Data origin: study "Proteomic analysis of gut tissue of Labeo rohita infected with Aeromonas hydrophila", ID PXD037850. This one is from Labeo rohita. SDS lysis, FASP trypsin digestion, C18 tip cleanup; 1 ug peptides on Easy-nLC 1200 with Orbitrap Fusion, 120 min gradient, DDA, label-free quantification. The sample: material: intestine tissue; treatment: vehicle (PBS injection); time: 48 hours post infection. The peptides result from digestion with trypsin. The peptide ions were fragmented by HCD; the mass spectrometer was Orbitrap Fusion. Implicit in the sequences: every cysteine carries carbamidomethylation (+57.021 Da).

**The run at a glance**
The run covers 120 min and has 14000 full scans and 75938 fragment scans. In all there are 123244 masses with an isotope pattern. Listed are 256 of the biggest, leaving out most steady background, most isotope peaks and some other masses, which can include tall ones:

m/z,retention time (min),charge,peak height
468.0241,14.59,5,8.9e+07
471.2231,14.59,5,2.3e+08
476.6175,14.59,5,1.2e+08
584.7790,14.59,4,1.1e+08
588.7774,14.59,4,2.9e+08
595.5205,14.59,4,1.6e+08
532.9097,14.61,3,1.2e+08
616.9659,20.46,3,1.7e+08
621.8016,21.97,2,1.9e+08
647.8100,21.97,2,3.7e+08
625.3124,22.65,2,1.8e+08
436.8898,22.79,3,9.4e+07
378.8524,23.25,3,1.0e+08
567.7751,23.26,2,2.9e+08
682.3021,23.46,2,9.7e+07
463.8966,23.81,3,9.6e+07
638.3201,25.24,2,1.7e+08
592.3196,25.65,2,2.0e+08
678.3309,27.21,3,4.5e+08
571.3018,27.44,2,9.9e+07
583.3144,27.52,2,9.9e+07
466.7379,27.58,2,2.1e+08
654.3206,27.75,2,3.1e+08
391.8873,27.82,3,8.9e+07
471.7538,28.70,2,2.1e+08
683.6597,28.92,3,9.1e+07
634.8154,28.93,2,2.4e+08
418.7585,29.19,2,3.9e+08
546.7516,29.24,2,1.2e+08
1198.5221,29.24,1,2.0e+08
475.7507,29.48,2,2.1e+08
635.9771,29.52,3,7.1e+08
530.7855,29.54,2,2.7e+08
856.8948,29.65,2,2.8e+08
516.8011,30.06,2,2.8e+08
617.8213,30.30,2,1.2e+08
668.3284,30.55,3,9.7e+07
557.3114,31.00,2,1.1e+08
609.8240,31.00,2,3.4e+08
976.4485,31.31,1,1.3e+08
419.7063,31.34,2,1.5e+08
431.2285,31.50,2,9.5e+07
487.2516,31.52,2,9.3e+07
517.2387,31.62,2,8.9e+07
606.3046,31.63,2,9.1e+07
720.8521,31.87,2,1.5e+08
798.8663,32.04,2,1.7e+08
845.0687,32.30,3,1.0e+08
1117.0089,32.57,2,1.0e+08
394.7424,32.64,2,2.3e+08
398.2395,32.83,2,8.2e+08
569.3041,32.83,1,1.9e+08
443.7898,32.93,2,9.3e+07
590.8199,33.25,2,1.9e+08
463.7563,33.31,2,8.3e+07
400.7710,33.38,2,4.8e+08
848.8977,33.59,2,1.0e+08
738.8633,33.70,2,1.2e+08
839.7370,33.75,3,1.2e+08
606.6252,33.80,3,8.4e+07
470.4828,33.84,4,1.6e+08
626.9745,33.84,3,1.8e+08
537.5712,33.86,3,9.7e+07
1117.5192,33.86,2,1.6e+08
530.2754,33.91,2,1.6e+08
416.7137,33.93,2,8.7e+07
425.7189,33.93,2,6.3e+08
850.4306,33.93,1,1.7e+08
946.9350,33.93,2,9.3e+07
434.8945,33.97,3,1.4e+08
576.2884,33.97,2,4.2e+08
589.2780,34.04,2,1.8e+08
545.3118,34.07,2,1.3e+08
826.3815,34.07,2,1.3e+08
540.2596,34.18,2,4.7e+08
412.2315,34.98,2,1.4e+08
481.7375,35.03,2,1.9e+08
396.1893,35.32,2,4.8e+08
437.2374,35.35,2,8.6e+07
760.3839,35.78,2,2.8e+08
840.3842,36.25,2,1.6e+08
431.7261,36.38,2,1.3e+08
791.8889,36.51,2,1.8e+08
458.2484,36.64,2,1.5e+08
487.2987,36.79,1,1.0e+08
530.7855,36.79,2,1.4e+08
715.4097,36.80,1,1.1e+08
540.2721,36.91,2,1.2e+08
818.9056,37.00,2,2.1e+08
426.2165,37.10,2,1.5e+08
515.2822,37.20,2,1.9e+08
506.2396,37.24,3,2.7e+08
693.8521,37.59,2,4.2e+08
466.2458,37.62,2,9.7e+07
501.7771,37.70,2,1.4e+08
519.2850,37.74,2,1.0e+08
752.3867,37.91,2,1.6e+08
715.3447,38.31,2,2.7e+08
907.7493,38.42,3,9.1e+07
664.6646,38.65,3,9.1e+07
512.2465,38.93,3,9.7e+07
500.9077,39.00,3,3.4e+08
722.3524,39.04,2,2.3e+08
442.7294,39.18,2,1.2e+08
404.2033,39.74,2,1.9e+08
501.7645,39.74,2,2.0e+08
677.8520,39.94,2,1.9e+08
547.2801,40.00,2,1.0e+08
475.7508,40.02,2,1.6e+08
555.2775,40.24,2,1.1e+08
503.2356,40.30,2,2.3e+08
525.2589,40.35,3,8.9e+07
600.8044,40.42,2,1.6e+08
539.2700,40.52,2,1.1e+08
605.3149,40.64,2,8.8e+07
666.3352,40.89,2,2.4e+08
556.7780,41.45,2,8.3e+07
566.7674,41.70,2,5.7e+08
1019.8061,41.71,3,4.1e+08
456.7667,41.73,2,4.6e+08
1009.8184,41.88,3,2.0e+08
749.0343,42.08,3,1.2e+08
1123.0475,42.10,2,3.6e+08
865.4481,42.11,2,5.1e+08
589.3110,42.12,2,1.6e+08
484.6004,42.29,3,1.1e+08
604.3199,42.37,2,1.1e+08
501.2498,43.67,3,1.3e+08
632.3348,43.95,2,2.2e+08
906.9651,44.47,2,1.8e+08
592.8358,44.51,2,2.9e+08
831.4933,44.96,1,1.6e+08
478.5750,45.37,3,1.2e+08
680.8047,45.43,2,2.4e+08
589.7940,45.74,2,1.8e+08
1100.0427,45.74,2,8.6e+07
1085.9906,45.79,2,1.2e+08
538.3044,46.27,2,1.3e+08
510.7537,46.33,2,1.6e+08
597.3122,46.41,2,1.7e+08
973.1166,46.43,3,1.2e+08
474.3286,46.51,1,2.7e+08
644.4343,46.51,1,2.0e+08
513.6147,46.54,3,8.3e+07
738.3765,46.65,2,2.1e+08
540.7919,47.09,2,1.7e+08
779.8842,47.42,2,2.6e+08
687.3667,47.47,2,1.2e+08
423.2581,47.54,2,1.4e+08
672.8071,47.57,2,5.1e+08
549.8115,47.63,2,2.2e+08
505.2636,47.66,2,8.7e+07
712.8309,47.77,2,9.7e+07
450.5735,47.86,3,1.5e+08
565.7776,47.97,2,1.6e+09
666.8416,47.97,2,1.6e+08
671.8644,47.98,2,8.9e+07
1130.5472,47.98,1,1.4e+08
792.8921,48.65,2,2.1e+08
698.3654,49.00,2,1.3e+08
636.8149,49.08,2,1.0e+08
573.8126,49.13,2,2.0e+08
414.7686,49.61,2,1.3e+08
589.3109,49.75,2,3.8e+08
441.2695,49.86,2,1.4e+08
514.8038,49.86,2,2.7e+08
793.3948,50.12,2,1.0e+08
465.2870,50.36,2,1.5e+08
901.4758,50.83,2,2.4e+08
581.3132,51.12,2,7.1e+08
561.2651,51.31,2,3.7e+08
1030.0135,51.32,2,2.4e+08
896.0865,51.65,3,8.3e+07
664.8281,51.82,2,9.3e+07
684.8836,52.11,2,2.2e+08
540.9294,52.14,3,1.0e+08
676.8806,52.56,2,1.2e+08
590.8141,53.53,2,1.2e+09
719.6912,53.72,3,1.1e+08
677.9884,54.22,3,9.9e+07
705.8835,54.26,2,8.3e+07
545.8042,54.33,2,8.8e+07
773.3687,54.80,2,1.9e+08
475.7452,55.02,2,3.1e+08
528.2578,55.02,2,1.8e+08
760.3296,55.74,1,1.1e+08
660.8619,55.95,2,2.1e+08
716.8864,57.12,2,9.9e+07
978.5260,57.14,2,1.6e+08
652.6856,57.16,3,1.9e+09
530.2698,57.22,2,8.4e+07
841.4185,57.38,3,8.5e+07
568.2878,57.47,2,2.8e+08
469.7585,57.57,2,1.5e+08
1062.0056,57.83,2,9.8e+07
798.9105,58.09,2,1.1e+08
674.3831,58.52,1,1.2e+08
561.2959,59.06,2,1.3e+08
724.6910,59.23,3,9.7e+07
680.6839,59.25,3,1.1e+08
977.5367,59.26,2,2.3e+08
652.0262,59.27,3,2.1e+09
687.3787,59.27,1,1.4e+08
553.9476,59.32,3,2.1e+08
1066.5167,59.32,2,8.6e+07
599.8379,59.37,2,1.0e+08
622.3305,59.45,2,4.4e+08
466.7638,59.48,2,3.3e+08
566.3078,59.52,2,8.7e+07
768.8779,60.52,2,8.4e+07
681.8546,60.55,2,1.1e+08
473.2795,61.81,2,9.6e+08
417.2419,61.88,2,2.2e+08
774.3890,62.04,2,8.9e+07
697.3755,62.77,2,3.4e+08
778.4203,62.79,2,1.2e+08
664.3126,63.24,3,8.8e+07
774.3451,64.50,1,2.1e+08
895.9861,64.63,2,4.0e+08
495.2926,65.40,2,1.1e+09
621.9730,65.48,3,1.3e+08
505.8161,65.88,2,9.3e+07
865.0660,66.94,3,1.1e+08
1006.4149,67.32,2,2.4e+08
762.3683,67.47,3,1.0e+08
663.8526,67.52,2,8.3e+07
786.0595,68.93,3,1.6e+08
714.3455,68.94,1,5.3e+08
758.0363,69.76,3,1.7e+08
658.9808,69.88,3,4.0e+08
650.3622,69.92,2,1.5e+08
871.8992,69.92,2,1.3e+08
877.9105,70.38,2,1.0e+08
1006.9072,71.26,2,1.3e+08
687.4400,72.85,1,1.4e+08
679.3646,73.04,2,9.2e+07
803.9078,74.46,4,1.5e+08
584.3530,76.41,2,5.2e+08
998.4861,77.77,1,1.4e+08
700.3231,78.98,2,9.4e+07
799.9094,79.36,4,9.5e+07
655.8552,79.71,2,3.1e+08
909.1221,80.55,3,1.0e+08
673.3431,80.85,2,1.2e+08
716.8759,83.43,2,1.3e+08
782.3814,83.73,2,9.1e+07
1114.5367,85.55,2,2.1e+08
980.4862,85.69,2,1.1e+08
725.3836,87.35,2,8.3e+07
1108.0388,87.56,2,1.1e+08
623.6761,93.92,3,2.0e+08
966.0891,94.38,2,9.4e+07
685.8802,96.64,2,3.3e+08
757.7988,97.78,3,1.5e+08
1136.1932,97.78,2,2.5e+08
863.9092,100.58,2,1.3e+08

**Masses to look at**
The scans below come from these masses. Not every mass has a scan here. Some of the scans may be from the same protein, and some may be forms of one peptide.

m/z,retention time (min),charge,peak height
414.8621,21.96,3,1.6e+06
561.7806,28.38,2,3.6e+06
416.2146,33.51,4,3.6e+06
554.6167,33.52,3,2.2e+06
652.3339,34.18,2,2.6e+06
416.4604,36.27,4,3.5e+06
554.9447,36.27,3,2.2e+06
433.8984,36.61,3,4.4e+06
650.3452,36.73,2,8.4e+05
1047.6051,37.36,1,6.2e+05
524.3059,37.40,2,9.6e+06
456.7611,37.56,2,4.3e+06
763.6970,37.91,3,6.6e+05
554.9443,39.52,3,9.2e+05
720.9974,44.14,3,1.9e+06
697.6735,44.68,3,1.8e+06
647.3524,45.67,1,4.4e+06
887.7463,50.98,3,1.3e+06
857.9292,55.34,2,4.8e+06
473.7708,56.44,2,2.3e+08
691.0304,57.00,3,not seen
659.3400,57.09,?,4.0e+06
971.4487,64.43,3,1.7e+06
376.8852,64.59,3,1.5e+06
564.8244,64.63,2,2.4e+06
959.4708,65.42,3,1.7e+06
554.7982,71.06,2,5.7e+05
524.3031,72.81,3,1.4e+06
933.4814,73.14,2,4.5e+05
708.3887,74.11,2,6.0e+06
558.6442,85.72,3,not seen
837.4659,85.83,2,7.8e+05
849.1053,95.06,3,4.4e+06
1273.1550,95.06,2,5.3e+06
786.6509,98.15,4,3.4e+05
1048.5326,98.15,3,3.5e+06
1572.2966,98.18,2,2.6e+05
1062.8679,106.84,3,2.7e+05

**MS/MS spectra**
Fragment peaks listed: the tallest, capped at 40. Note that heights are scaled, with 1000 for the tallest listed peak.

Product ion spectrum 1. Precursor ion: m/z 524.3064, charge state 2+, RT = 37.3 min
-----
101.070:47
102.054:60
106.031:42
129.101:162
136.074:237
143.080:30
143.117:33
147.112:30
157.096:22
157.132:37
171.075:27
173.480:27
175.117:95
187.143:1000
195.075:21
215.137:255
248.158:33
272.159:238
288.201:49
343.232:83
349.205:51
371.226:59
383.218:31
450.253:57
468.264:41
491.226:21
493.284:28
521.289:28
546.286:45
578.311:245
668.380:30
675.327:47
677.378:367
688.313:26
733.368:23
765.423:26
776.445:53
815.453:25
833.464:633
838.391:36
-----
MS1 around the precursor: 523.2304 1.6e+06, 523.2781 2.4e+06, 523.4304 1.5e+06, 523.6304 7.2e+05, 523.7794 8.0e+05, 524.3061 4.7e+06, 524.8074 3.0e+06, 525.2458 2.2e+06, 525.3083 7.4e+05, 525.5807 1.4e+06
First choice: TLGVVGATTTK (0.99)
What each peak is: y(1)-H2O 129.101, y(1) 147.112, int. GV 157.096, a(2) 187.143, b(2) 215.137, y(2) 248.158, b(3) 272.159, a(4) 343.232, y(3) 349.205, b(4) 371.226, y(4) 450.253, y(5) 521.289, y(6) 578.311, y(7) 677.378, y(8) 776.445, y(9)-H2O 815.453, y(9) 833.464

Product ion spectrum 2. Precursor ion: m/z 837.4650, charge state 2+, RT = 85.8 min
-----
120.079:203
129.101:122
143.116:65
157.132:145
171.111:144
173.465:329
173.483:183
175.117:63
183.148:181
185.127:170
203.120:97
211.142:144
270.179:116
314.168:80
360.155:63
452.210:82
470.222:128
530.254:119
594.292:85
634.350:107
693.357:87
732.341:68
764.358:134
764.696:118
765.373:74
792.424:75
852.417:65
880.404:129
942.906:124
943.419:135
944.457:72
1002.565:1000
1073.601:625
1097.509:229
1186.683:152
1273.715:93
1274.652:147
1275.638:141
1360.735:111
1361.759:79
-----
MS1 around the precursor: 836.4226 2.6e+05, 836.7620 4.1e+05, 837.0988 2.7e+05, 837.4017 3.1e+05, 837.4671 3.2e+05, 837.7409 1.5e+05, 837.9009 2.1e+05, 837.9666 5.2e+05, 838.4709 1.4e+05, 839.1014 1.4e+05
First choice: ALESSIAPIVVFASNR (0.99)
What each peak is: imm(F) 120.079, a(2) 157.132, y(1) 175.117, int. PI-CO 183.148, b(2) 185.127, int. PI 211.142, b(3) 314.168, b(5)-H2O 470.222, y(5) 594.292, y(6) 693.357, y(7) 792.424, y(9) 1002.565, y(10) 1073.601, y(11) 1186.683, y(12) 1273.715, y(13) 1360.735

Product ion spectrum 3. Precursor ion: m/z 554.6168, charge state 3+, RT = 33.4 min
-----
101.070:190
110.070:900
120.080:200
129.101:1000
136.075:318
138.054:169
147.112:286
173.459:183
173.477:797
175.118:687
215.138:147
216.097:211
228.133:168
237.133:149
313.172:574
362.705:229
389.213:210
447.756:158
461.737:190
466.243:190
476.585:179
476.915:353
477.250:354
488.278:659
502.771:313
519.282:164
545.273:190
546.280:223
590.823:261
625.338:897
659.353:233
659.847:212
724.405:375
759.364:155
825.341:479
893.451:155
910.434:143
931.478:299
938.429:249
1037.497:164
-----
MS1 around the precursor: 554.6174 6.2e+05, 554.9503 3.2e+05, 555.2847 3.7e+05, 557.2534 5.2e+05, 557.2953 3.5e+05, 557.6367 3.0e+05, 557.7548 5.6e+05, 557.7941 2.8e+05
First choice: TDQHATNGIVHVVDR (0.99)
What each peak is: imm(Q) 101.070, imm(H) 110.070, y(1) 175.118, int. TN 216.097, int. VH 237.133, y(5)++ 313.172, y(6)++ 362.705, y(3) 389.213, y(8)++ 447.756, y(4) 488.278, y(11)++ 590.823, y(5) 625.338, y(12)++ 659.353, y(6) 724.405, b(8) 825.341, a(9) 910.434, b(9) 938.429, b(10) 1037.497

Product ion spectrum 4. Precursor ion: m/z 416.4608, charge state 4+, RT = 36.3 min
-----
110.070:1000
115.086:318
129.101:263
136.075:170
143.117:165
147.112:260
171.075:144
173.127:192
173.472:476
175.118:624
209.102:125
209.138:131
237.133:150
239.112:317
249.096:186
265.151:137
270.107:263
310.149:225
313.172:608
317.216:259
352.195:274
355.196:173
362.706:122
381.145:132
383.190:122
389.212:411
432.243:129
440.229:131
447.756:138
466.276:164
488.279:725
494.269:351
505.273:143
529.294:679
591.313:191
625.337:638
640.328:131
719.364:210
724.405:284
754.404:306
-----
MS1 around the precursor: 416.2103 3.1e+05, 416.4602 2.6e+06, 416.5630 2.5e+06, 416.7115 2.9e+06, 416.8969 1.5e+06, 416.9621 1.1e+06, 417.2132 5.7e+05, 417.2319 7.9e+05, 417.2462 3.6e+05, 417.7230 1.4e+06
Relative to scan 3, the neutral mass is about 0.99 Da heavier. Recurring here: that scan's y(1), y(3), y(4), y(5), y(5)++, y(6), y(6)++ and y(8)++. Moved by the same mass, divided by the ion's charge: that scan's y(11)++ to 591.313.
First choice: TDQHATN[Deamidated]GIVHVVDR (0.98)
What each peak is: imm(H) 110.070, y(1) 175.118, int. HA 209.102, int. VH-CO 209.138, int. VH 237.133, int. HAT 310.149, y(5)++ 313.172, y(6)++ 362.706, y(3) 389.212, y(12)+++ 440.229, y(8)++ 447.756, y(4) 488.279, y(9)++ 505.273, y(11)++ 591.313, y(5) 625.337, y(6) 724.405

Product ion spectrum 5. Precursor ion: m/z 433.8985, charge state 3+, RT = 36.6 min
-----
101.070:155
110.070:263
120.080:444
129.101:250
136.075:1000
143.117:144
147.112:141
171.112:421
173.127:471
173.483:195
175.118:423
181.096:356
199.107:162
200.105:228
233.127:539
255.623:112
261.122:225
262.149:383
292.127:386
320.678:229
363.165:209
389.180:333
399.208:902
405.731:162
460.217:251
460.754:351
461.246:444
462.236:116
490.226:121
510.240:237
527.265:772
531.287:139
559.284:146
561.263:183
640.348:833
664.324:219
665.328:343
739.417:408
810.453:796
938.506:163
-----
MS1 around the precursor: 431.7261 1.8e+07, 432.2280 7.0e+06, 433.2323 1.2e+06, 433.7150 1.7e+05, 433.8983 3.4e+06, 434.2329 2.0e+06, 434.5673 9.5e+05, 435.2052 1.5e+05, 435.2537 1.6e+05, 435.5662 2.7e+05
First choice: TPYQAVLQHSR (0.99)
What each peak is: imm(Q) 101.070, imm(H) 110.070, imm(Y) 136.075, a(2) 171.112, y(1) 175.118, b(2)-H2O 181.096, b(2) 199.107, y(3)++ 200.105, int. PY-CO 233.127, y(4)-NH3++ 255.623, int. PY 261.122, y(2) 262.149, int. YQ 292.127, y(5)++ 320.678, int. YQA 363.165, int. PYQ 389.180, y(3) 399.208, y(7)++ 405.731, int. PYQA 460.217, y(8)-H2O++ 460.754, y(8)-NH3++ 461.246, b(4) 490.226, y(4)-NH3 510.240, y(4) 527.265, int. PYQAV 559.284, b(5) 561.263, y(5) 640.348, y(6) 739.417, y(7) 810.453, y(8) 938.506

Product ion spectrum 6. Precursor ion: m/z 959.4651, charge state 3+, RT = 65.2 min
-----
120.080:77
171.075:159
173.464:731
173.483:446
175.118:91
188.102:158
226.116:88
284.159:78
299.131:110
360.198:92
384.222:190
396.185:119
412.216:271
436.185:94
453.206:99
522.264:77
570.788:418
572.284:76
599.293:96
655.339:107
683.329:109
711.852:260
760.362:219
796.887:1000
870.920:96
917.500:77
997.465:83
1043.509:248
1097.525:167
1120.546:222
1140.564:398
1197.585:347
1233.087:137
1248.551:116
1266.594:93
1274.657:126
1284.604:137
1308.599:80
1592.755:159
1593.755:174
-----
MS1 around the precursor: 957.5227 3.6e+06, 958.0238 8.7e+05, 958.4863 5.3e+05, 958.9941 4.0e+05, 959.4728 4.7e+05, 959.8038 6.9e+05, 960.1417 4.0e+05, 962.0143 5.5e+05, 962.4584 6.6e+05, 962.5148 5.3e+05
First choice: GAP[Oxidation]GLP[Oxidation]GTP[Oxidation]GNIGFP[Oxidation]GPQGPP[Oxidation]GLSGQQGQR (0.35) / other (0.65)
What each peak is: imm(F) 120.080, int. P[Oxidation]G 171.075, y(1) 175.118, int. PQ 226.116, int. P[Oxidation]GL 284.159, b(4) 299.131, y(3) 360.198, a(5) 384.222, int. P[Oxidation]GPQ 396.185, b(5) 412.216, int. P[Oxidation]GPQG 453.206, y(10)++ 522.264, y(11)++ 570.788, y(12)++ 599.293, a(8) 655.339, b(8) 683.329, y(14)++ 711.852, y(7) 760.362, y(16)++ 796.887, y(10) 1043.509, y(22)++ 1097.525, y(11) 1140.564, y(12) 1197.585, y(25)++ 1233.087, b(14)-H2O 1266.594, b(14) 1284.604, y(13)-NH3 1308.599, y(16) 1592.755, y(16) M+1 1593.755

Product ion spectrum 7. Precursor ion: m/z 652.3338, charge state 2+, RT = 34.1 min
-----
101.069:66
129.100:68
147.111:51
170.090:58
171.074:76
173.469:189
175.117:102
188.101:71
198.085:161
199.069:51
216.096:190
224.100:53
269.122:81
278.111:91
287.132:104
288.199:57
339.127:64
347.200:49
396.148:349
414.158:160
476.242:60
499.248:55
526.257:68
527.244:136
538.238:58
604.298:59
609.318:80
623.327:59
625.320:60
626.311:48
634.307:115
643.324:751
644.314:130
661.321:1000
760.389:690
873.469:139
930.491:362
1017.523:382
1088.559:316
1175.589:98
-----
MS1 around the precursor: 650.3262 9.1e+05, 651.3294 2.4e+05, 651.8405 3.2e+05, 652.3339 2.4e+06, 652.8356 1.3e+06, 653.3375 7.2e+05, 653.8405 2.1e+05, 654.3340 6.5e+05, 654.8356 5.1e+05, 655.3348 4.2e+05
First choice: QSASGLVGQETAR (0.99)
What each peak is: a(1) 101.069, y(1) 175.117, a(2) 188.101, b(2)-H2O 198.085, b(2)-NH3 199.069, b(2) 216.096, b(3)-H2O 269.122, b(3) 287.132, y(3) 347.200, b(5)-NH3 414.158, y(4) 476.242, b(6)-H2O 526.257, b(6)-NH3 527.244, y(5) 604.298, b(7)-H2O 625.320, b(7)-NH3 626.311, prec-H2O++ 643.324, y(6) 661.321, y(7) 760.389, y(8) 873.469, y(9) 930.491, y(10) 1017.523, y(11) 1088.559, y(12) 1175.589

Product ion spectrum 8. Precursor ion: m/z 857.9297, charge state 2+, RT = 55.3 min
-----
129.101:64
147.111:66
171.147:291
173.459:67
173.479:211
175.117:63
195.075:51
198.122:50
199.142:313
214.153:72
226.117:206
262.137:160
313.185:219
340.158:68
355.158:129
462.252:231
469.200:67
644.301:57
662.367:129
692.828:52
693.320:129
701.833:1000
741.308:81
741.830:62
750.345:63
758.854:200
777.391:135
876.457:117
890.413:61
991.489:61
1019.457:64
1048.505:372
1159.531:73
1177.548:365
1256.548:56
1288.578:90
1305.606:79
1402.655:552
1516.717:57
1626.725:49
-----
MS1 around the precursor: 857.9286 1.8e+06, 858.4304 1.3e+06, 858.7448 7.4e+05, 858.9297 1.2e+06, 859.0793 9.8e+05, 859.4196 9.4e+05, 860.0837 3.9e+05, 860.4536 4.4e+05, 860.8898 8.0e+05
First choice: VVNPQEGDVDSISIDK (0.99)
What each peak is: y(1)-H2O 129.101, y(1) 147.111, a(2) 171.147, int. PQ-CO 198.122, b(2) 199.142, int. PQ 226.117, y(2) 262.137, b(3) 313.185, int. NPQ 340.158, int. PQE 355.158, y(4) 462.252, int. NPQE 469.200, y(12)-H2O++ 644.301, y(6) 662.367, y(13)-H2O++ 692.828, y(13)-NH3++ 693.320, y(13)++ 701.833, y(14)-NH3++ 750.345, y(14)++ 758.854, y(7) 777.391, y(8) 876.457, y(9) 991.489, y(10) 1048.505, y(11)-H2O 1159.531, y(11) 1177.548, y(12)-NH3 1288.578, y(12) 1305.606, y(13) 1402.655

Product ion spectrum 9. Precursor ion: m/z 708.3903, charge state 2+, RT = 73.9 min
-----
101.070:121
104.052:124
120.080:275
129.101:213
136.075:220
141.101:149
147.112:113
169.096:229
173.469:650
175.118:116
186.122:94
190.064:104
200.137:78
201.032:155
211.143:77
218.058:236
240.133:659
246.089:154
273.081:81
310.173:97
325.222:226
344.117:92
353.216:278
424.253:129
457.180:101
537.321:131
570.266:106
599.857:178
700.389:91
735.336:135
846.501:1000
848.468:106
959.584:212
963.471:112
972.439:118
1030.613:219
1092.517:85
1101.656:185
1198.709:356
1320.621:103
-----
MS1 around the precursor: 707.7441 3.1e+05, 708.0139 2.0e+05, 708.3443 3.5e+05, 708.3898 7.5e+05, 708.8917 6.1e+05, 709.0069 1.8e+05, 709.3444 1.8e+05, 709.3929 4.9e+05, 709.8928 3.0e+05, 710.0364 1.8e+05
First choice: GCPAALPLVNIYK (0.99)
What each peak is: y(1)-H2O 129.101, imm(Y) 136.075, y(1) 147.112, a(2) 190.064, b(2) 218.058, int. PAA 240.133, y(2) 310.173, int. PAAL 353.216, int. PLVN 424.253, b(5) 457.180, b(6) 570.266, y(11)++ 599.857, y(7) 846.501, y(8) 959.584, y(9) 1030.613, y(10) 1101.656, y(11) 1198.709

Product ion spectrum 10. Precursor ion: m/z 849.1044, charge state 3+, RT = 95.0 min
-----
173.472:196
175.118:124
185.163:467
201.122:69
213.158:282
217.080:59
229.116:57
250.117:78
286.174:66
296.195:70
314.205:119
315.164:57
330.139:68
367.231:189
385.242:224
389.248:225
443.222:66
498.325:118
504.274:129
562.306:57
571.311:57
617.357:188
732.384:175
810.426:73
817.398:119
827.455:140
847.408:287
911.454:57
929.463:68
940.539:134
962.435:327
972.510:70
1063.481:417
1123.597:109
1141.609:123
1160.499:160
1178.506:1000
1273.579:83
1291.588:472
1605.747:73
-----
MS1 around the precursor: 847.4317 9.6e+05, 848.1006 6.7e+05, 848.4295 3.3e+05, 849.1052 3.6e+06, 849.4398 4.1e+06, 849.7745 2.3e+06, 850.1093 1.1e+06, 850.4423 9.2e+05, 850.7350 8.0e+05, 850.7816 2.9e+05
First choice: VITAITNNINSLIDTDDDLDTLR (0.99)
What each peak is: y(1) 175.118, a(2) 185.163, int. SL 201.122, b(2) 213.158, int. DT 217.080, int. ID 229.116, int. ITA 286.174, b(3)-H2O 296.195, b(3) 314.205, int. INS 315.164, int. TNN 330.139, b(4)-H2O 367.231, b(4) 385.242, y(3) 389.248, int. ITNN 443.222, b(5) 498.325, y(4) 504.274, y(5) 617.357, y(6) 732.384, b(8)-NH3 810.426, b(8) 827.455, y(7) 847.408, b(9) 940.539, y(8) 962.435, y(9) 1063.481, b(11)-H2O 1123.597, b(11) 1141.609, y(10)-H2O 1160.499, y(10) 1178.506, y(11)-H2O 1273.579, y(11) 1291.588, y(14) 1605.747

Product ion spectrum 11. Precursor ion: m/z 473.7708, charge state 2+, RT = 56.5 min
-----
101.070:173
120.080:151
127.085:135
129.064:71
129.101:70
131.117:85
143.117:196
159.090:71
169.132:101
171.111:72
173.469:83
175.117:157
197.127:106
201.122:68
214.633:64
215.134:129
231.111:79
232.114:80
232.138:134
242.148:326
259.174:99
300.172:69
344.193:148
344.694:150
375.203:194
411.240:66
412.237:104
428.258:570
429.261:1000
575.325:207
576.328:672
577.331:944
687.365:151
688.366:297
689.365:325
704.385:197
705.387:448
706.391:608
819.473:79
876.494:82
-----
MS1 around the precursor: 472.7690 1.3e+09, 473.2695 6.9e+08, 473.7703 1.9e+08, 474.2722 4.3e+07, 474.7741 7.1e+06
First choice: AGLGSLTATR (0.25) / LQQTVTTR (0.15) / other (0.60)
What each peak is for the leading candidate: a(2) 101.070, b(2) 129.064, y(1) 175.117, b(3) 242.148, y(7)-H2O++ 344.193, y(7)-H2O 687.365, y(7)-NH3 688.366, y(7) 705.387

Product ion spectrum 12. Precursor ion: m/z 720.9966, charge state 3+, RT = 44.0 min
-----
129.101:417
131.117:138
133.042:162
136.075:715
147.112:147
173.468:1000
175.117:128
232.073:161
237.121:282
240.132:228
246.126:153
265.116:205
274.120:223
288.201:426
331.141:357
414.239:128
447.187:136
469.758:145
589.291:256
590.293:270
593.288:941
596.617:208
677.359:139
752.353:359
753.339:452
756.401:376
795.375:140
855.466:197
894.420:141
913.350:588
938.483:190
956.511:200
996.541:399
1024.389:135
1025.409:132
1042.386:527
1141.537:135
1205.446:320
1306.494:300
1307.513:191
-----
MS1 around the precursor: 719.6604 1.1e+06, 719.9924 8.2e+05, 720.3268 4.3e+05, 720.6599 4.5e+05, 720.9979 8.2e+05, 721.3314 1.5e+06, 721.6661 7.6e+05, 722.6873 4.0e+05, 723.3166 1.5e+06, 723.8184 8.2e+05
First choice: ICGKPTVVTYECCPGYEK (0.99)
What each peak is: y(1)-H2O 129.101, imm(C(cam)) 133.042, imm(Y) 136.075, y(1) 147.112, int. TY-CO 237.121, a(2) 246.126, int. TY 265.116, b(2) 274.120, b(3) 331.141, int. PGYE 447.187, b(9)-H2O++ 469.758, y(5) 593.288, b(7) 756.401, b(8) 855.466, y(7) 913.350, b(9) 956.511, y(8)-H2O 1024.389, y(8) 1042.386, y(9) 1205.446, y(10) 1306.494

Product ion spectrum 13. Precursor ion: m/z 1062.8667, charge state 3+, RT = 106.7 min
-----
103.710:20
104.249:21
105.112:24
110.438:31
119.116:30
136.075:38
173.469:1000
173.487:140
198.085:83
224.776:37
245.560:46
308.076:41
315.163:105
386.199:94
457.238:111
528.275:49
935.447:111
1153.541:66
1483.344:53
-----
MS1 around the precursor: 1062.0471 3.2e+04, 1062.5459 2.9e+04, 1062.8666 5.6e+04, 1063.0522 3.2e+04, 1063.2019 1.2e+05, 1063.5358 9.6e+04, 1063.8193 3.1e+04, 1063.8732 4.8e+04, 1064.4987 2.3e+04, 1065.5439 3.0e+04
First choice: [Carbamyl]-TAVAAAGLTTLLENEGTYTIFAPTNEAFEK (0.40) / other (0.60)
What each peak is: imm(Y) 136.075, b(2)-H2O 198.085, b(3) 315.163, b(4) 386.199, b(5) 457.238, b(6) 528.275, y(8) 935.447, y(10) 1153.541

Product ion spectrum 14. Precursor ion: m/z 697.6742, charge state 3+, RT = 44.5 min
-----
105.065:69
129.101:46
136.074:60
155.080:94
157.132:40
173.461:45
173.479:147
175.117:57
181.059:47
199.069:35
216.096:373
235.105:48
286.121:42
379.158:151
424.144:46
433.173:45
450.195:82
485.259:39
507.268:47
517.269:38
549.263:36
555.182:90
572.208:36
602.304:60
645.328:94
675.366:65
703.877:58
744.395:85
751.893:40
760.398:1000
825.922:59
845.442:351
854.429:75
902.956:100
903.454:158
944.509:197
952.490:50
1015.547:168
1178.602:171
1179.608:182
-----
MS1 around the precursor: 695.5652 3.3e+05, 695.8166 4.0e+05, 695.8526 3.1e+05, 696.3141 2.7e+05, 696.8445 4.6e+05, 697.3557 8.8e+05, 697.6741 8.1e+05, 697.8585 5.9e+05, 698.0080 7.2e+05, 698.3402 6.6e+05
First choice: DGNPGMP[Oxidation]GPP[Oxidation]GIP[Oxidation]GRP[Oxidation]GQIGR (0.35) / other (0.65)
What each peak is: y(1) 175.117, int. PGM 286.121, b(5)-NH3 424.144, y(9)++ 485.259, b(6)-NH3 555.182, b(6) 572.208, y(18)+++ 602.304, y(13)++ 675.366, y(14)++ 703.877, y(15)-NH3++ 751.893, y(15)++ 760.398, y(16)++ 825.922, y(17)++ 854.429, y(18)++ 902.956, y(18)++ M+1 903.454, y(9)-NH3 952.490

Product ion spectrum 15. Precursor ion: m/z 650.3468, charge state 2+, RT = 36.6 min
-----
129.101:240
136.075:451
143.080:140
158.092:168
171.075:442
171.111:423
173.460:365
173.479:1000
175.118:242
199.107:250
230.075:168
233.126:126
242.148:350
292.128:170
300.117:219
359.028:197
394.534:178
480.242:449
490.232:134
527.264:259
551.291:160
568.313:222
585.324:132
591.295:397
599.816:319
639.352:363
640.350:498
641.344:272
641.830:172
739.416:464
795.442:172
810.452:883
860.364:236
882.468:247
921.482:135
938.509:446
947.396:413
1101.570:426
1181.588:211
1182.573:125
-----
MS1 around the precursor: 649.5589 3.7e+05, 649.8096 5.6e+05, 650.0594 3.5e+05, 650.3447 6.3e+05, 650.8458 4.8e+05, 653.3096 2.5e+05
Same neutral mass as scan 5, at another charge and at about the same time. Shared peaks include scan 5's b(2), b(4), y(1), y(4), y(5), y(6), y(7) and y(8).
First choice: TPYQAVLQHSR (0.99)
What each peak is: imm(Y) 136.075, y(1)-NH3 158.092, a(2) 171.111, y(1) 175.118, b(2) 199.107, int. LQ 242.148, int. YQ 292.128, b(4) 490.232, y(4) 527.264, y(9)++ 551.291, y(10)-NH3++ 591.295, y(10)++ 599.816, y(5) 640.350, prec-NH3++ 641.830, y(6) 739.416, y(7) 810.452, y(8)-NH3 921.482, y(8) 938.509, y(9) 1101.570, y(10)-NH3 1181.588

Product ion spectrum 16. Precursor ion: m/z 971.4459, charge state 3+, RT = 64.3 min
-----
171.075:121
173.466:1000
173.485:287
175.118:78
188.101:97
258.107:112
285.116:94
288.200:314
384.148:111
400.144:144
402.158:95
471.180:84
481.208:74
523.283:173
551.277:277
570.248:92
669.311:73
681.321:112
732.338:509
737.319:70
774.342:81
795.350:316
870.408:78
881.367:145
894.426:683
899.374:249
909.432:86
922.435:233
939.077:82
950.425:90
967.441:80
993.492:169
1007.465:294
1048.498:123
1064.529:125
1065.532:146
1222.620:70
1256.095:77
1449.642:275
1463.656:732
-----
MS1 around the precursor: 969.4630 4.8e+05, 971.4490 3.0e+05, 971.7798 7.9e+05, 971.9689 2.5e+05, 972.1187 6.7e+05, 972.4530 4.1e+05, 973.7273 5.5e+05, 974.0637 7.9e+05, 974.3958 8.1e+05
First choice: GSP[Oxidation]GSP[Oxidation]GQAGAP[Oxidation]GPP[Oxidation]GIP[Oxidation]GNDAVVNYDDLR (0.35) / other (0.65)
What each peak is: int. P[Oxidation]G 171.075, y(1) 175.118, b(3) 258.107, int. P[Oxidation]GN 285.116, y(2) 288.200, b(5)-H2O 384.148, int. P[Oxidation]GND 400.144, b(5) 402.158, int. P[Oxidation]GNDA 471.180, int. P[Oxidation]GPP[Oxidation]GI 551.277, int. P[Oxidation]GNDAV 570.248, y(5) 681.321, y(13)++ 732.338, y(6) 795.350, b(11)-H2O 881.367, y(7) 894.426, b(11) 899.374, y(17)++ 922.435, y(8) 993.492, y(19)++ 1007.465, y(9) 1064.529, y(9) M+1 1065.532, y(25)++ 1256.095, b(17) 1449.642, y(13) 1463.656

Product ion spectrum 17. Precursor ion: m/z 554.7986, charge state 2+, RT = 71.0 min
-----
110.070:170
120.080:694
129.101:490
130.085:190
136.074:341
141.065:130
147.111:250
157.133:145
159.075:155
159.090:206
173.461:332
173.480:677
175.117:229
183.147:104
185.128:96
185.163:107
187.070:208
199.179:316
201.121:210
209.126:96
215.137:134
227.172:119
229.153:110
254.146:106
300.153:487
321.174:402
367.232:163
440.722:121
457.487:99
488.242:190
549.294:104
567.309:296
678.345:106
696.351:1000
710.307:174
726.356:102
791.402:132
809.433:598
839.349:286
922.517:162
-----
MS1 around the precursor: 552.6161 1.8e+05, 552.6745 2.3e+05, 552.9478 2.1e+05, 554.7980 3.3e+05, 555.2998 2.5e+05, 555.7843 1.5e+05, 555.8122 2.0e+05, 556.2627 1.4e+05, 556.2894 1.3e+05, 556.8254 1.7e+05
First choice: ADLIEFVSSK (0.99)
What each peak is: imm(F) 120.080, y(1)-H2O 129.101, y(1)-NH3 130.085, y(1) 147.111, a(2) 159.075, b(2) 187.070, int. LI-CO 199.179, int. LI 227.172, b(3) 300.153, y(3) 321.174, y(5)-H2O 549.294, y(5) 567.309, y(6)-H2O 678.345, y(6) 696.351, y(7) 809.433, y(8) 922.517

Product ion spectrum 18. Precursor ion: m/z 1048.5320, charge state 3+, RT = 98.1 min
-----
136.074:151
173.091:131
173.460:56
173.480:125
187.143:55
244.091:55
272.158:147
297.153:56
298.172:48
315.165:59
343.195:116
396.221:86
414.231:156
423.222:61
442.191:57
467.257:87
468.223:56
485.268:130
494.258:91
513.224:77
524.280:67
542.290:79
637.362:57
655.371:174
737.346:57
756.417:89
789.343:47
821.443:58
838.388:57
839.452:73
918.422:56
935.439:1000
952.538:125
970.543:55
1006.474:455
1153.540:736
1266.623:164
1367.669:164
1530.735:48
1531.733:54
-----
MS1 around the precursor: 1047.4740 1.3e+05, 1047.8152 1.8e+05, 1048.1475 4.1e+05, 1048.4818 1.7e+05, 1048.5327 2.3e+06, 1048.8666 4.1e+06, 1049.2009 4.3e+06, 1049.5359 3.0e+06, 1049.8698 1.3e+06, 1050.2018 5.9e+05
First choice: TAVAAAGLTTLLENEGTYTIFAPTNEAFEK (0.99)
What each peak is: imm(Y) 136.074, b(2) 173.091, int. EN 244.091, b(3) 272.158, b(4) 343.195, b(5)-H2O 396.221, b(5) 414.231, y(3) 423.222, int. PTNE 442.191, b(6)-H2O 467.257, y(8)++ 468.223, b(6) 485.268, y(4) 494.258, int. PTNEA 513.224, b(7)-H2O 524.280, b(7) 542.290, b(8)-H2O 637.362, b(8) 655.371, y(6) 737.346, b(9) 756.417, y(7) 838.388, b(10)-H2O 839.452, y(8)-NH3 918.422, y(8) 935.439, b(11)-H2O 952.538, b(11) 970.543, y(9) 1006.474, y(10) 1153.540, y(11) 1266.623, y(12) 1367.669, y(13) 1530.735, y(13) M+1 1531.733

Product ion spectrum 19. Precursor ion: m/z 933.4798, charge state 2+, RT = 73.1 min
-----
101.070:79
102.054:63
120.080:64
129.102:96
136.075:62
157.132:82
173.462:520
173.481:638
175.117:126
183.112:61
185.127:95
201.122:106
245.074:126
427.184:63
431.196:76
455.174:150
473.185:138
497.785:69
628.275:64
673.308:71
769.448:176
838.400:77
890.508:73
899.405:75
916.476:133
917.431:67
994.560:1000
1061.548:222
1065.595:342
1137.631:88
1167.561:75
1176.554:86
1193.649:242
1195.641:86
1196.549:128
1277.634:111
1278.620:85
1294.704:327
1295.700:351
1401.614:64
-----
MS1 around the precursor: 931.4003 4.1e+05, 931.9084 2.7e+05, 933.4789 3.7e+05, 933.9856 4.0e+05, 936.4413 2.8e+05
First choice: EVEDVTGAAPGAPALEALR (0.90)
What each peak is: a(1) 102.054, int. AL-CO 157.132, y(1) 175.117, int. AL 185.127, a(2) 201.122, int. ED 245.074, b(4)-H2O 455.174, b(4) 473.185, y(10)++ 497.785, b(6) 673.308, y(7) 769.448, y(10) 994.560, y(11) 1065.595, b(13)-H2O 1176.554, y(13) 1193.649, y(14) 1294.704, y(14) M+1 1295.700

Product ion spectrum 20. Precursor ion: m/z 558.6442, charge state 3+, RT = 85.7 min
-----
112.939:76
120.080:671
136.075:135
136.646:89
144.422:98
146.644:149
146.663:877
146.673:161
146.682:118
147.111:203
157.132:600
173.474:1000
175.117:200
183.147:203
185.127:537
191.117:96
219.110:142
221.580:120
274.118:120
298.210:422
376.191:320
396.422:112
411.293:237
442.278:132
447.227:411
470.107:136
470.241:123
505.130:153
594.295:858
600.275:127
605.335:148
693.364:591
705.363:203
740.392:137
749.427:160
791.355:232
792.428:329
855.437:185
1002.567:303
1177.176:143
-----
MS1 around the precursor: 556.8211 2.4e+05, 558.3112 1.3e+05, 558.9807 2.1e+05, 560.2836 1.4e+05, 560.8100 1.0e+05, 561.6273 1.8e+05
The same neutral mass as scan 2, in a different charge state and at about the same time. The peaks in common include scan 2's b(2), y(1), y(5), y(6), y(7) and y(9).
First choice: ALESSIAPIVVFASNR (0.99)
What each peak is: imm(F) 120.080, a(2) 157.132, y(1) 175.117, b(2) 185.127, int. FA-CO 191.117, int. FA 219.110, y(3) 376.191, y(4) 447.227, y(5) 594.295, y(6) 693.364, y(7) 792.428, y(9) 1002.567

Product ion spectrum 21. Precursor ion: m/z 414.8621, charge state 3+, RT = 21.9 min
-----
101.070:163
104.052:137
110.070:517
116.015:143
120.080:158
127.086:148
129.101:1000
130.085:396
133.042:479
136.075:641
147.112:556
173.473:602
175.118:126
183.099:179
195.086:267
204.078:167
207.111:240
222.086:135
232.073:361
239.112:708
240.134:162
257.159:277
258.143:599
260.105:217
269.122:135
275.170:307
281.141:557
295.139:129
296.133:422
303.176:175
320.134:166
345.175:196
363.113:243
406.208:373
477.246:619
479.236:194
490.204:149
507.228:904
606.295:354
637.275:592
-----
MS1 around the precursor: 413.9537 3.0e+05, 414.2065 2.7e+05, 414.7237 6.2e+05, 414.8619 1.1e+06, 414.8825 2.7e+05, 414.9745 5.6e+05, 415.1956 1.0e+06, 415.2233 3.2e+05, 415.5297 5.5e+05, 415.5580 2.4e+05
First choice: THGPNVCAMQK (0.99)
What each peak is: imm(Q) 101.070, imm(M) 104.052, imm(H) 110.070, y(1)-H2O 129.101, y(1)-NH3 130.085, imm(C(cam)) 133.042, y(1) 147.112, int. HG 195.086, int. CA-CO 204.078, int. CA 232.073, b(2) 239.112, y(2)-H2O 257.159, y(2)-NH3 258.143, int. VC 260.105, int. GPN 269.122, y(2) 275.170, b(6)-NH3++ 295.139, b(3) 296.133, int. CAM 363.113, y(3) 406.208, y(4) 477.246, a(5) 479.236, b(5)-NH3 490.204, b(5) 507.228, b(6) 606.295, y(5) 637.275

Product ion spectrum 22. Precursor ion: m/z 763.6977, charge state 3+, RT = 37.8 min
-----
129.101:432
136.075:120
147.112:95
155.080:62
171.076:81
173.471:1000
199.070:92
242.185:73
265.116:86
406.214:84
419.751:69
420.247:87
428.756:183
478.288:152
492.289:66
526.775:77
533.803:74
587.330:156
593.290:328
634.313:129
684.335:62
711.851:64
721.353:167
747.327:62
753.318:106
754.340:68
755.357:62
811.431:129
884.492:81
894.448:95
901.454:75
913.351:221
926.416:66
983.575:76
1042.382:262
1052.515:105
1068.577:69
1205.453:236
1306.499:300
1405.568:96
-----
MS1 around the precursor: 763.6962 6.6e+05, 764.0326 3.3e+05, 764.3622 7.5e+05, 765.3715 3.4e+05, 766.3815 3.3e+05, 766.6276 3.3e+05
Relative to scan 12, the neutral mass is about 128.10 Da heavier. Recurring here: scan 12's y(1), y(5), y(7), y(8), y(9) and y(10). Shifted by that mass: scan 12's b(7) to 884.492 (b(8) here), b(8) to 983.575 (b(9) here).
First choice: KICGKPTVVTYECCPGYEK (0.99)
What each peak is: y(1)-H2O 129.101, imm(Y) 136.075, y(1) 147.112, b(2) 242.185, b(9)++ 492.289, b(10)-H2O++ 533.803, b(5) 587.330, y(5) 593.290, y(6) 753.318, b(8) 884.492, y(7) 913.351, b(9) 983.575, y(8) 1042.382, y(9) 1205.453, y(10) 1306.499, y(11) 1405.568

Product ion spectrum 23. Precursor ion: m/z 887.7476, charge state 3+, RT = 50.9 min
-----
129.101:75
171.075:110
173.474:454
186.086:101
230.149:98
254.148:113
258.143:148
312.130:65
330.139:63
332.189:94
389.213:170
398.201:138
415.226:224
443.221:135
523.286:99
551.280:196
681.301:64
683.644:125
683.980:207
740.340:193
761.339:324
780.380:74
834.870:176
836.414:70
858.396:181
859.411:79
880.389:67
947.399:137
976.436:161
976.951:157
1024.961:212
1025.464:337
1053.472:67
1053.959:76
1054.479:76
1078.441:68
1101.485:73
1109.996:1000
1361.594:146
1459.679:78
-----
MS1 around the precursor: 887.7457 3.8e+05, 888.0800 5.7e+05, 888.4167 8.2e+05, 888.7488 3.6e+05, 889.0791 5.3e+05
First choice: GQSGLP[Oxidation]GPP[Oxidation]GLP[Oxidation]GHP[Oxidation]GLMGEP[Oxidation]GSDGGAGK (0.40) / other (0.60)
What each peak is: y(1)-H2O 129.101, int. P[Oxidation]G 171.075, b(2) 186.086, y(3)-NH3 258.143, b(4)-H2O 312.130, b(4) 330.139, y(4) 332.189, y(5) 389.213, a(5) 415.226, b(5) 443.221, int. P[Oxidation]GPP[Oxidation]GL 551.280, y(15)++ 681.301, y(9) 761.339, y(18)++ 834.870, y(11) 947.399, y(21)++ 976.436, y(22)++ 1024.961, y(22)++ M+1 1025.464, y(23)++ 1053.472, y(12) 1078.441, y(24)-NH3++ 1101.485, y(24)++ 1109.996, y(15) 1361.594

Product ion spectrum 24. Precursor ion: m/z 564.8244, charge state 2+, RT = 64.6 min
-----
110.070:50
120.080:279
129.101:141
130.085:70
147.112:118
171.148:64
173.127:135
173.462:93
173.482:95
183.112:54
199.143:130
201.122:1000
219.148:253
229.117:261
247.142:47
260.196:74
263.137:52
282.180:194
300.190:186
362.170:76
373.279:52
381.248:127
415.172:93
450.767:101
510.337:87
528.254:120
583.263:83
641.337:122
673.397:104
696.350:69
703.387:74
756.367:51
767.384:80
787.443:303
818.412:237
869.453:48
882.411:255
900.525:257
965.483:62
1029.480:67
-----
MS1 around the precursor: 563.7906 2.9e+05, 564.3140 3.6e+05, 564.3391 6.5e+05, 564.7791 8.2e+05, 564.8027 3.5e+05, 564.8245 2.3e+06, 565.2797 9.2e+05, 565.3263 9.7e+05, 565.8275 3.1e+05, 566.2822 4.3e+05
First choice: DLLNYHILK (0.99)
What each peak is: imm(H) 110.070, y(1)-H2O 129.101, y(1)-NH3 130.085, y(1) 147.112, a(2) 201.122, b(2) 229.117, y(2) 260.196, y(3) 373.279, int. NYH 415.172, y(7)++ 450.767, y(4) 510.337, int. LNYH 528.254, y(5) 673.397, b(6) 756.367, y(6) 787.443, b(7) 869.453, y(7) 900.525

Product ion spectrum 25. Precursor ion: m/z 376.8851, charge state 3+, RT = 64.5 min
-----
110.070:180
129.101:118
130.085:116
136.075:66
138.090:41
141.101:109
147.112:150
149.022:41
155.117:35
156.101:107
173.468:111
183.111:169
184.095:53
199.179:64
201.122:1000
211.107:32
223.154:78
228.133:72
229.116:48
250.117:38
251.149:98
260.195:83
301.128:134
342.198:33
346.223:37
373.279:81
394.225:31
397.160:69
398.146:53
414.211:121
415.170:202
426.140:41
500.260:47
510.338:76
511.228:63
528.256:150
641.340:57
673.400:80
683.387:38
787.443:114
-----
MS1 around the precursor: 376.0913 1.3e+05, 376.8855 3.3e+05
Same neutral mass as scan 24, at another charge and at about the same time. Shared peaks include that scan's b(2), y(1), y(2), y(3), y(4), y(5) and y(6).
First choice: DLLNYHILK (0.99)
What each peak is: imm(H) 110.070, y(1)-H2O 129.101, y(1)-NH3 130.085, imm(Y) 136.075, y(1) 147.112, a(2) 201.122, b(2)-H2O 211.107, int. HI-CO 223.154, int. LN 228.133, b(2) 229.116, int. HI 251.149, y(2) 260.195, int. YH 301.128, b(3) 342.198, y(3) 373.279, y(6)++ 394.225, int. YHI 414.211, int. NYH 415.170, y(4) 510.338, int. LNYH 528.256, y(5) 673.400, y(6) 787.443

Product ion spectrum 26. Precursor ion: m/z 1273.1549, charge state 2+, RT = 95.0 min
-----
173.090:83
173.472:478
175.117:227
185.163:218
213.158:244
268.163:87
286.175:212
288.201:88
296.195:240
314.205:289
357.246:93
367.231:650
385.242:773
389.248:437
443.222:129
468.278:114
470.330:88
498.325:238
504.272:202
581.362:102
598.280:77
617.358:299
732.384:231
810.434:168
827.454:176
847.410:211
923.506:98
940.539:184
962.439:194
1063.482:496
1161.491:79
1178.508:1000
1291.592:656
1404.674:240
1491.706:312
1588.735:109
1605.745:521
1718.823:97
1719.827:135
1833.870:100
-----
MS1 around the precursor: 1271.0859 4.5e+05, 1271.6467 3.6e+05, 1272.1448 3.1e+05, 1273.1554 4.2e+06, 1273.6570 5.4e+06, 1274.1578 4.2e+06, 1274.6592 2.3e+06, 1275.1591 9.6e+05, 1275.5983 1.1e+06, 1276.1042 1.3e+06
Same neutral mass as scan 10, at another charge and at about the same time. Recurring here: scan 10's y(5), y(6), y(7), y(8), y(9), y(10), y(11) and y(14).
First choice: VITAITNNINSLIDTDDDLDTLR (0.99)
What each peak is: int. TA 173.090, y(1) 175.117, a(2) 185.163, b(2) 213.158, int. ITA-H2O 268.163, int. ITA 286.175, y(2) 288.201, b(3)-H2O 296.195, b(3) 314.205, a(4) 357.246, b(4)-H2O 367.231, b(4) 385.242, y(3) 389.248, int. ITNN 443.222, a(5) 470.330, b(5) 498.325, y(4) 504.272, b(6)-H2O 581.362, y(5) 617.358, y(6) 732.384, b(8)-NH3 810.434, b(8) 827.454, y(7) 847.410, b(9)-NH3 923.506, b(9) 940.539, y(8) 962.439, y(9) 1063.482, y(10)-NH3 1161.491, y(10) 1178.508, y(11) 1291.592, y(12) 1404.674, y(13) 1491.706, y(14)-NH3 1588.735, y(14) 1605.745, y(15) 1718.823, y(15) M+1 1719.827

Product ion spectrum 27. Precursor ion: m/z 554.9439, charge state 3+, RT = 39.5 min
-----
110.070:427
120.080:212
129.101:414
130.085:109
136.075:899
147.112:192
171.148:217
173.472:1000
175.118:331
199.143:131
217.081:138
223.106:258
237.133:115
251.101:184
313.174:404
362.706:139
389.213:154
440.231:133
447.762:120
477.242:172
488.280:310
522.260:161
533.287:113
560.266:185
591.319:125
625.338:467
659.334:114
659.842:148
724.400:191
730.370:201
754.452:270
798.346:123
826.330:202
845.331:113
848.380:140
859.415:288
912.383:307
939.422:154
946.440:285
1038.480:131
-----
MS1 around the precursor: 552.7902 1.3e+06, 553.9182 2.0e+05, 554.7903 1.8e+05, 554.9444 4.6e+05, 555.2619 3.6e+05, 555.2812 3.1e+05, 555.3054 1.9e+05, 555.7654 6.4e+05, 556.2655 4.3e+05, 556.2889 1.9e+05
Same neutral mass as scan 4, at another charge, but 3 min later. The peaks in common include that scan's y(4), y(5), y(5)++, y(6), y(6)++, y(8)++, y(11)++ and y(12)+++.
First choice: TDQHATN[Deamidated]GIVHVVDR (0.95)
What each peak is: imm(H) 110.070, y(1) 175.118, b(2) 217.081, y(5)++ 313.174, y(6)++ 362.706, y(3) 389.213, y(12)+++ 440.231, y(8)++ 447.762, y(4) 488.280, y(11)++ 591.319, y(5) 625.338, y(12)++ 659.842, y(6) 724.400, b(8) 826.330, b(9) 939.422, b(10) 1038.480

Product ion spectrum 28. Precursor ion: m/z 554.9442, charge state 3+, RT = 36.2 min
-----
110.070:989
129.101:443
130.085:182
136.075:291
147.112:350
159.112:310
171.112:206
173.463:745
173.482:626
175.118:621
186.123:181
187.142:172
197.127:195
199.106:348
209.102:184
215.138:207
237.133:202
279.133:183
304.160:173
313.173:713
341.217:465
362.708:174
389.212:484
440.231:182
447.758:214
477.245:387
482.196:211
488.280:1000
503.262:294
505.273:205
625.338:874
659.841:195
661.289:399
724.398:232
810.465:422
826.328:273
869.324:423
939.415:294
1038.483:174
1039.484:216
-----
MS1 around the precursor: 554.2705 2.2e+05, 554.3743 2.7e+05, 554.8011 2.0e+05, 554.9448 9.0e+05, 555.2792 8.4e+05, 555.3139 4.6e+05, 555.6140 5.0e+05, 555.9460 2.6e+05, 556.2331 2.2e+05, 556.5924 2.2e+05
The same precursor as scan 27, but 3 min earlier. The peaks in common include that scan's y(4), y(5), y(5)++, y(6), y(6)++, y(8)++, y(12)++ and y(12)+++.
First choice: TDQHATN[Deamidated]GIVHVVDR (0.98)
What each peak is: imm(H) 110.070, int. GI 171.112, y(1) 175.118, int. HA 209.102, int. VH 237.133, y(5)++ 313.173, y(6)++ 362.708, y(3) 389.212, y(12)+++ 440.231, y(8)++ 447.758, b(4) 482.196, y(4) 488.280, y(9)++ 505.273, y(5) 625.338, y(12)++ 659.841, y(6) 724.398, b(8) 826.328, b(9) 939.415, b(10) 1038.483, b(10) M+1 1039.484

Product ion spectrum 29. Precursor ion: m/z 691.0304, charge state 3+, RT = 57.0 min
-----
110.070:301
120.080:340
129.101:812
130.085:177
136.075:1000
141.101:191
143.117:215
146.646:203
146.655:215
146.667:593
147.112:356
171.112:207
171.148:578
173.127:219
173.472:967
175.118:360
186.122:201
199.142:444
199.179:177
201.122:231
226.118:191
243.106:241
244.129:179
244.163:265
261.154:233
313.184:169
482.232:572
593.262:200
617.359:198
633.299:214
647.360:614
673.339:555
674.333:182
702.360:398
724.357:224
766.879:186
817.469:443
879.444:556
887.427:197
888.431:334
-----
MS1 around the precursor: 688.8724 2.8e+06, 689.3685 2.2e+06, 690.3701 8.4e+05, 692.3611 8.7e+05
First choice: VVNPQEGDVDSISIDKLNK at M+1 (0.99)
What each peak is: y(1)-H2O 129.101, y(1)-NH3 130.085, y(1) 147.112, a(2) 171.148, b(2) 199.142, y(2)-NH3 244.129, y(2) 261.154, b(3) 313.184, y(5) 617.359, y(13)++ 702.360, b(7) 724.357, y(14)++ 766.879, y(7) 817.469, y(16)++ 879.444

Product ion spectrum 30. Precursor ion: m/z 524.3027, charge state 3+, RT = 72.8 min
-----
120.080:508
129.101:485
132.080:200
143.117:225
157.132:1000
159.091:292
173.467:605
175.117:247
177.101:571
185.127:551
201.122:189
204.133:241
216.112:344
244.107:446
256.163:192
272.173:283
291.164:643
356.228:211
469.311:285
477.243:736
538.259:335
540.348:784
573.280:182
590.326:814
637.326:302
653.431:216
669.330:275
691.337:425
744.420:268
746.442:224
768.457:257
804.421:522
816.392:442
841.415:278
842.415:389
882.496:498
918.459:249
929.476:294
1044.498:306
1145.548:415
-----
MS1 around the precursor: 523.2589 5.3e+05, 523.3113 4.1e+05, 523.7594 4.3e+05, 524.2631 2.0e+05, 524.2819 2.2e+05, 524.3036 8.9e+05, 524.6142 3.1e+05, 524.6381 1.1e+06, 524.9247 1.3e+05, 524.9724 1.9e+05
First choice: KGGIIAIDNVLWSGK (0.99)
What each peak is: y(1)-H2O 129.101, imm(W) 159.091, y(2) 204.133, y(3) 291.164, b(4) 356.228, b(5) 469.311, y(4) 477.243, b(6) 540.348, y(5) 590.326, b(7) 653.431, b(8) 768.457, b(9) 882.496, y(8) 918.459
Looks chimeric with: ALAAVTDLFEEHVR [z=3] - y(1) 175.117, b(2) 185.127, b(3) 256.163, y(5) 669.330, y(6) 816.392, y(7) 929.476, y(8) 1044.498, y(9) 1145.548

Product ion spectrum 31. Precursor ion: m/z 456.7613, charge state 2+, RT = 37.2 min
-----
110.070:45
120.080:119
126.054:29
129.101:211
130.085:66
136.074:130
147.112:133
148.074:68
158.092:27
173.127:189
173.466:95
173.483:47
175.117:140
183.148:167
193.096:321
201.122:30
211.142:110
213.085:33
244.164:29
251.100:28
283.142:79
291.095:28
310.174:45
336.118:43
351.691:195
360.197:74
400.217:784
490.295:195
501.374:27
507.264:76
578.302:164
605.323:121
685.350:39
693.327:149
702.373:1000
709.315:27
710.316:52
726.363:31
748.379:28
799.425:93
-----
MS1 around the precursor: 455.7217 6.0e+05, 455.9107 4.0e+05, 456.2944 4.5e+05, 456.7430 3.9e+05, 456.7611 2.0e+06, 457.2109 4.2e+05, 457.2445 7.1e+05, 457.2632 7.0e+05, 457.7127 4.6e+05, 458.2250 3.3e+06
First choice: IPPDTLTR (0.99)
What each peak is: y(1)-NH3 158.092, y(1) 175.117, a(2) 183.148, b(2) 211.142, int. PD 213.085, y(6)++ 351.691, y(7)++ 400.217, y(4) 490.295, y(5) 605.323, y(6)-NH3 685.350, y(6) 702.373, y(7) 799.425

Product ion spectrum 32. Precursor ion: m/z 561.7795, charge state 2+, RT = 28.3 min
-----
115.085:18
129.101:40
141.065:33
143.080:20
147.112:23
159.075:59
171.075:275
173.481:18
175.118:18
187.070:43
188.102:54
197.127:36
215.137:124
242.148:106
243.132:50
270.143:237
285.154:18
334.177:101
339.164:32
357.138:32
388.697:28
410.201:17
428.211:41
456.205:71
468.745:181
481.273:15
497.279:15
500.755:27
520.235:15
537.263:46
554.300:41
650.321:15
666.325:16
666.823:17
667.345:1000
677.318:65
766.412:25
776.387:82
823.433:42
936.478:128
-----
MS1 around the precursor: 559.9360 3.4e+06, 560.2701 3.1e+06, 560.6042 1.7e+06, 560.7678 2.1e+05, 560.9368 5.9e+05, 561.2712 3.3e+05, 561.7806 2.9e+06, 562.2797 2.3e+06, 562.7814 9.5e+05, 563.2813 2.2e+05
First choice: GEP[Oxidation]GVP[Oxidation]GPAGPR (0.90)
What each peak is: int. P[Oxidation]G-CO 143.080, a(2) 159.075, int. P[Oxidation]G 171.075, y(1) 175.118, b(2) 187.070, int. P[Oxidation]GV 270.143, y(7)++ 334.177, int. P[Oxidation]GPA 339.164, b(4) 357.138, a(5) 428.211, b(5) 456.205, y(10)++ 468.745, y(5) 497.279, int. P[Oxidation]GVP[Oxidation]GP 537.263, y(6) 554.300, y(7)-NH3 650.321, y(7) 667.345, y(8) 766.412, y(9) 823.433, y(10) 936.478

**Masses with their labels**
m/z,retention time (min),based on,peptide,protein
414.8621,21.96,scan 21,THGPNVCAMQK,Transforming growth factor-beta-induced protein ig-h3 (A0A498NUS4)
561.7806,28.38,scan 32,GEP[Oxidation]GVP[Oxidation]GPAGPR,Collagen alpha-1(XVI) chain isoform X1 (A0A498N034)
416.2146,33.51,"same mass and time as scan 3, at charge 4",TDQHATNGIVHVVDR,Transforming growth factor-beta-induced protein ig-h3 (A0A498NUS4)
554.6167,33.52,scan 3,TDQHATNGIVHVVDR,Transforming growth factor-beta-induced protein ig-h3 (A0A498NUS4)
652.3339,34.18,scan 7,QSASGLVGQETAR,RuvB-like helicase (A0A498L6Q9)
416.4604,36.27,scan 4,TDQHATN[Deamidated]GIVHVVDR,Transforming growth factor-beta-induced protein ig-h3 (A0A498NUS4)
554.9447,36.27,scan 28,TDQHATN[Deamidated]GIVHVVDR,Transforming growth factor-beta-induced protein ig-h3 (A0A498NUS4)
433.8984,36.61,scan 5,TPYQAVLQHSR,Transforming growth factor-beta-induced protein ig-h3 (A0A498NUS4)
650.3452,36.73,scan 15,TPYQAVLQHSR,Transforming growth factor-beta-induced protein ig-h3 (A0A498NUS4)
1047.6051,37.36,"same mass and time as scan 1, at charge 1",TLGVVGATTTK,Transforming growth factor-beta-induced protein ig-h3 (A0A498NUS4)
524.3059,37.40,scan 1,TLGVVGATTTK,Transforming growth factor-beta-induced protein ig-h3 (A0A498NUS4)
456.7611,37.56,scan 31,IPPDTLTR,Transforming growth factor-beta-induced protein ig-h3 (A0A498NUS4)
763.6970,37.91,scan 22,KICGKPTVVTYECCPGYEK,Transforming growth factor-beta-induced protein ig-h3 (A0A498NUS4)
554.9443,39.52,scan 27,TDQHATN[Deamidated]GIVHVVDR,Transforming growth factor-beta-induced protein ig-h3 (A0A498NUS4)
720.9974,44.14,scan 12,ICGKPTVVTYECCPGYEK,Transforming growth factor-beta-induced protein ig-h3 (A0A498NUS4)
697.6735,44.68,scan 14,DGNPGMP[Oxidation]GPP[Oxidation]GIP[Oxidation]GRP[Oxidation]GQIGR (only a guess),"Collagen alpha-1(XVI) chain isoform X1 (A0A498N034), if the peptide is right"
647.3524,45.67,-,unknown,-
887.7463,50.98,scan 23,GQSGLP[Oxidation]GPP[Oxidation]GLP[Oxidation]GHP[Oxidation]GLMGEP[Oxidation]GSDGGAGK (only a guess),"Collagen alpha-1(XVI) chain isoform X1 (A0A498N034), if the peptide is right"
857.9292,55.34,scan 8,VVNPQEGDVDSISIDK,Catechol O-methyltransferase domain-containing protein 1 (A0ABQ8M7R9)
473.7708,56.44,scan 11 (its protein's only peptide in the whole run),AGLGSLTATR (only a guess),"Retrovirus-related Pol polyprotein from type-2 retrotransposable element R2DM (A0ABQ8L2M3), if the peptide is right (rests on one peptide)"
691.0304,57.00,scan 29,VVNPQEGDVDSISIDKLNK at M+1,Catechol O-methyltransferase domain-containing protein 1 (A0ABQ8M7R9)
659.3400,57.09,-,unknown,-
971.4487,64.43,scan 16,GSP[Oxidation]GSP[Oxidation]GQAGAP[Oxidation]GPP[Oxidation]GIP[Oxidation]GNDAVVNYDDLR (only a guess),"Collagen alpha-1(XVI) chain isoform X1 (A0A498N034), if the peptide is right"
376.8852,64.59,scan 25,DLLNYHILK,Transforming growth factor-beta-induced protein ig-h3 (A0A498NUS4)
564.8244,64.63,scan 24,DLLNYHILK,Transforming growth factor-beta-induced protein ig-h3 (A0A498NUS4)
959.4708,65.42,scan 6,GAP[Oxidation]GLP[Oxidation]GTP[Oxidation]GNIGFP[Oxidation]GPQGPP[Oxidation]GLSGQQGQR (only a guess),"Collagen alpha-1(XVI) chain isoform X1 (A0A498N034), if the peptide is right"
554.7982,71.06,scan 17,ADLIEFVSSK,"Malonyl-CoA decarboxylase, mitochondrial (A0A498N2K8)"
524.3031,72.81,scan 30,KGGIIAIDNVLWSGK,Catechol O-methyltransferase domain-containing protein 1 (A0ABQ8M7R9)
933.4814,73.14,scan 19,EVEDVTGAAPGAPALEALR,"Malonyl-CoA decarboxylase, mitochondrial (A0A498N2K8)"
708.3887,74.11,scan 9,GCPAALPLVNIYK,Transforming growth factor-beta-induced protein ig-h3 (A0A498NUS4)
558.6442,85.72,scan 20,ALESSIAPIVVFASNR,RuvB-like helicase (A0A498L6Q9)
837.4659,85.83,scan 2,ALESSIAPIVVFASNR,RuvB-like helicase (A0A498L6Q9)
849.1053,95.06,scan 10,VITAITNNINSLIDTDDDLDTLR,Transforming growth factor-beta-induced protein ig-h3 (A0A498NUS4)
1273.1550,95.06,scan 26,VITAITNNINSLIDTDDDLDTLR,Transforming growth factor-beta-induced protein ig-h3 (A0A498NUS4)
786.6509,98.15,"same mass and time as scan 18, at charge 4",TAVAAAGLTTLLENEGTYTIFAPTNEAFEK,Transforming growth factor-beta-induced protein ig-h3 (A0A498NUS4)
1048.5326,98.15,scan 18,TAVAAAGLTTLLENEGTYTIFAPTNEAFEK,Transforming growth factor-beta-induced protein ig-h3 (A0A498NUS4)
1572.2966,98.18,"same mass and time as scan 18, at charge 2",TAVAAAGLTTLLENEGTYTIFAPTNEAFEK,Transforming growth factor-beta-induced protein ig-h3 (A0A498NUS4)
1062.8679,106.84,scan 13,[Carbamyl]-TAVAAAGLTTLLENEGTYTIFAPTNEAFEK (only a guess),"Transforming growth factor-beta-induced protein ig-h3 (A0A498NUS4), if the peptide is right"

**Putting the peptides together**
- Scans 1, 3, 4, 5, 9, 10, 12, 15, 18, 21, 22, 24, 25, 26, 27, 28 and 31: 11 peptides of Transforming growth factor-beta-induced protein ig-h3 (ROHU_014466, A0A498NUS4). These scans cover residues 22-32, 37-47, 66-84, 90-113, 213-288 and 298-306 of its 597 residues. Scan 13 may belong here too.
- Scans 2, 7 and 20: 2 peptides of RuvB-like helicase (ROHU_013238, A0A498L6Q9). These scans cover residues 34-46 and 318-333 of its 456 residues.
- Scans 8, 29 and 30: 3 peptides of Catechol O-methyltransferase domain-containing protein 1 (H4Q32_016261, A0ABQ8M7R9). These scans cover residues 165-198 of its 235 residues.
- Scans 17 and 19: 2 peptides of Malonyl-CoA decarboxylase, mitochondrial (ROHU_022051, A0A498N2K8). These scans cover residues 117-126 and 321-339 of its 456 residues.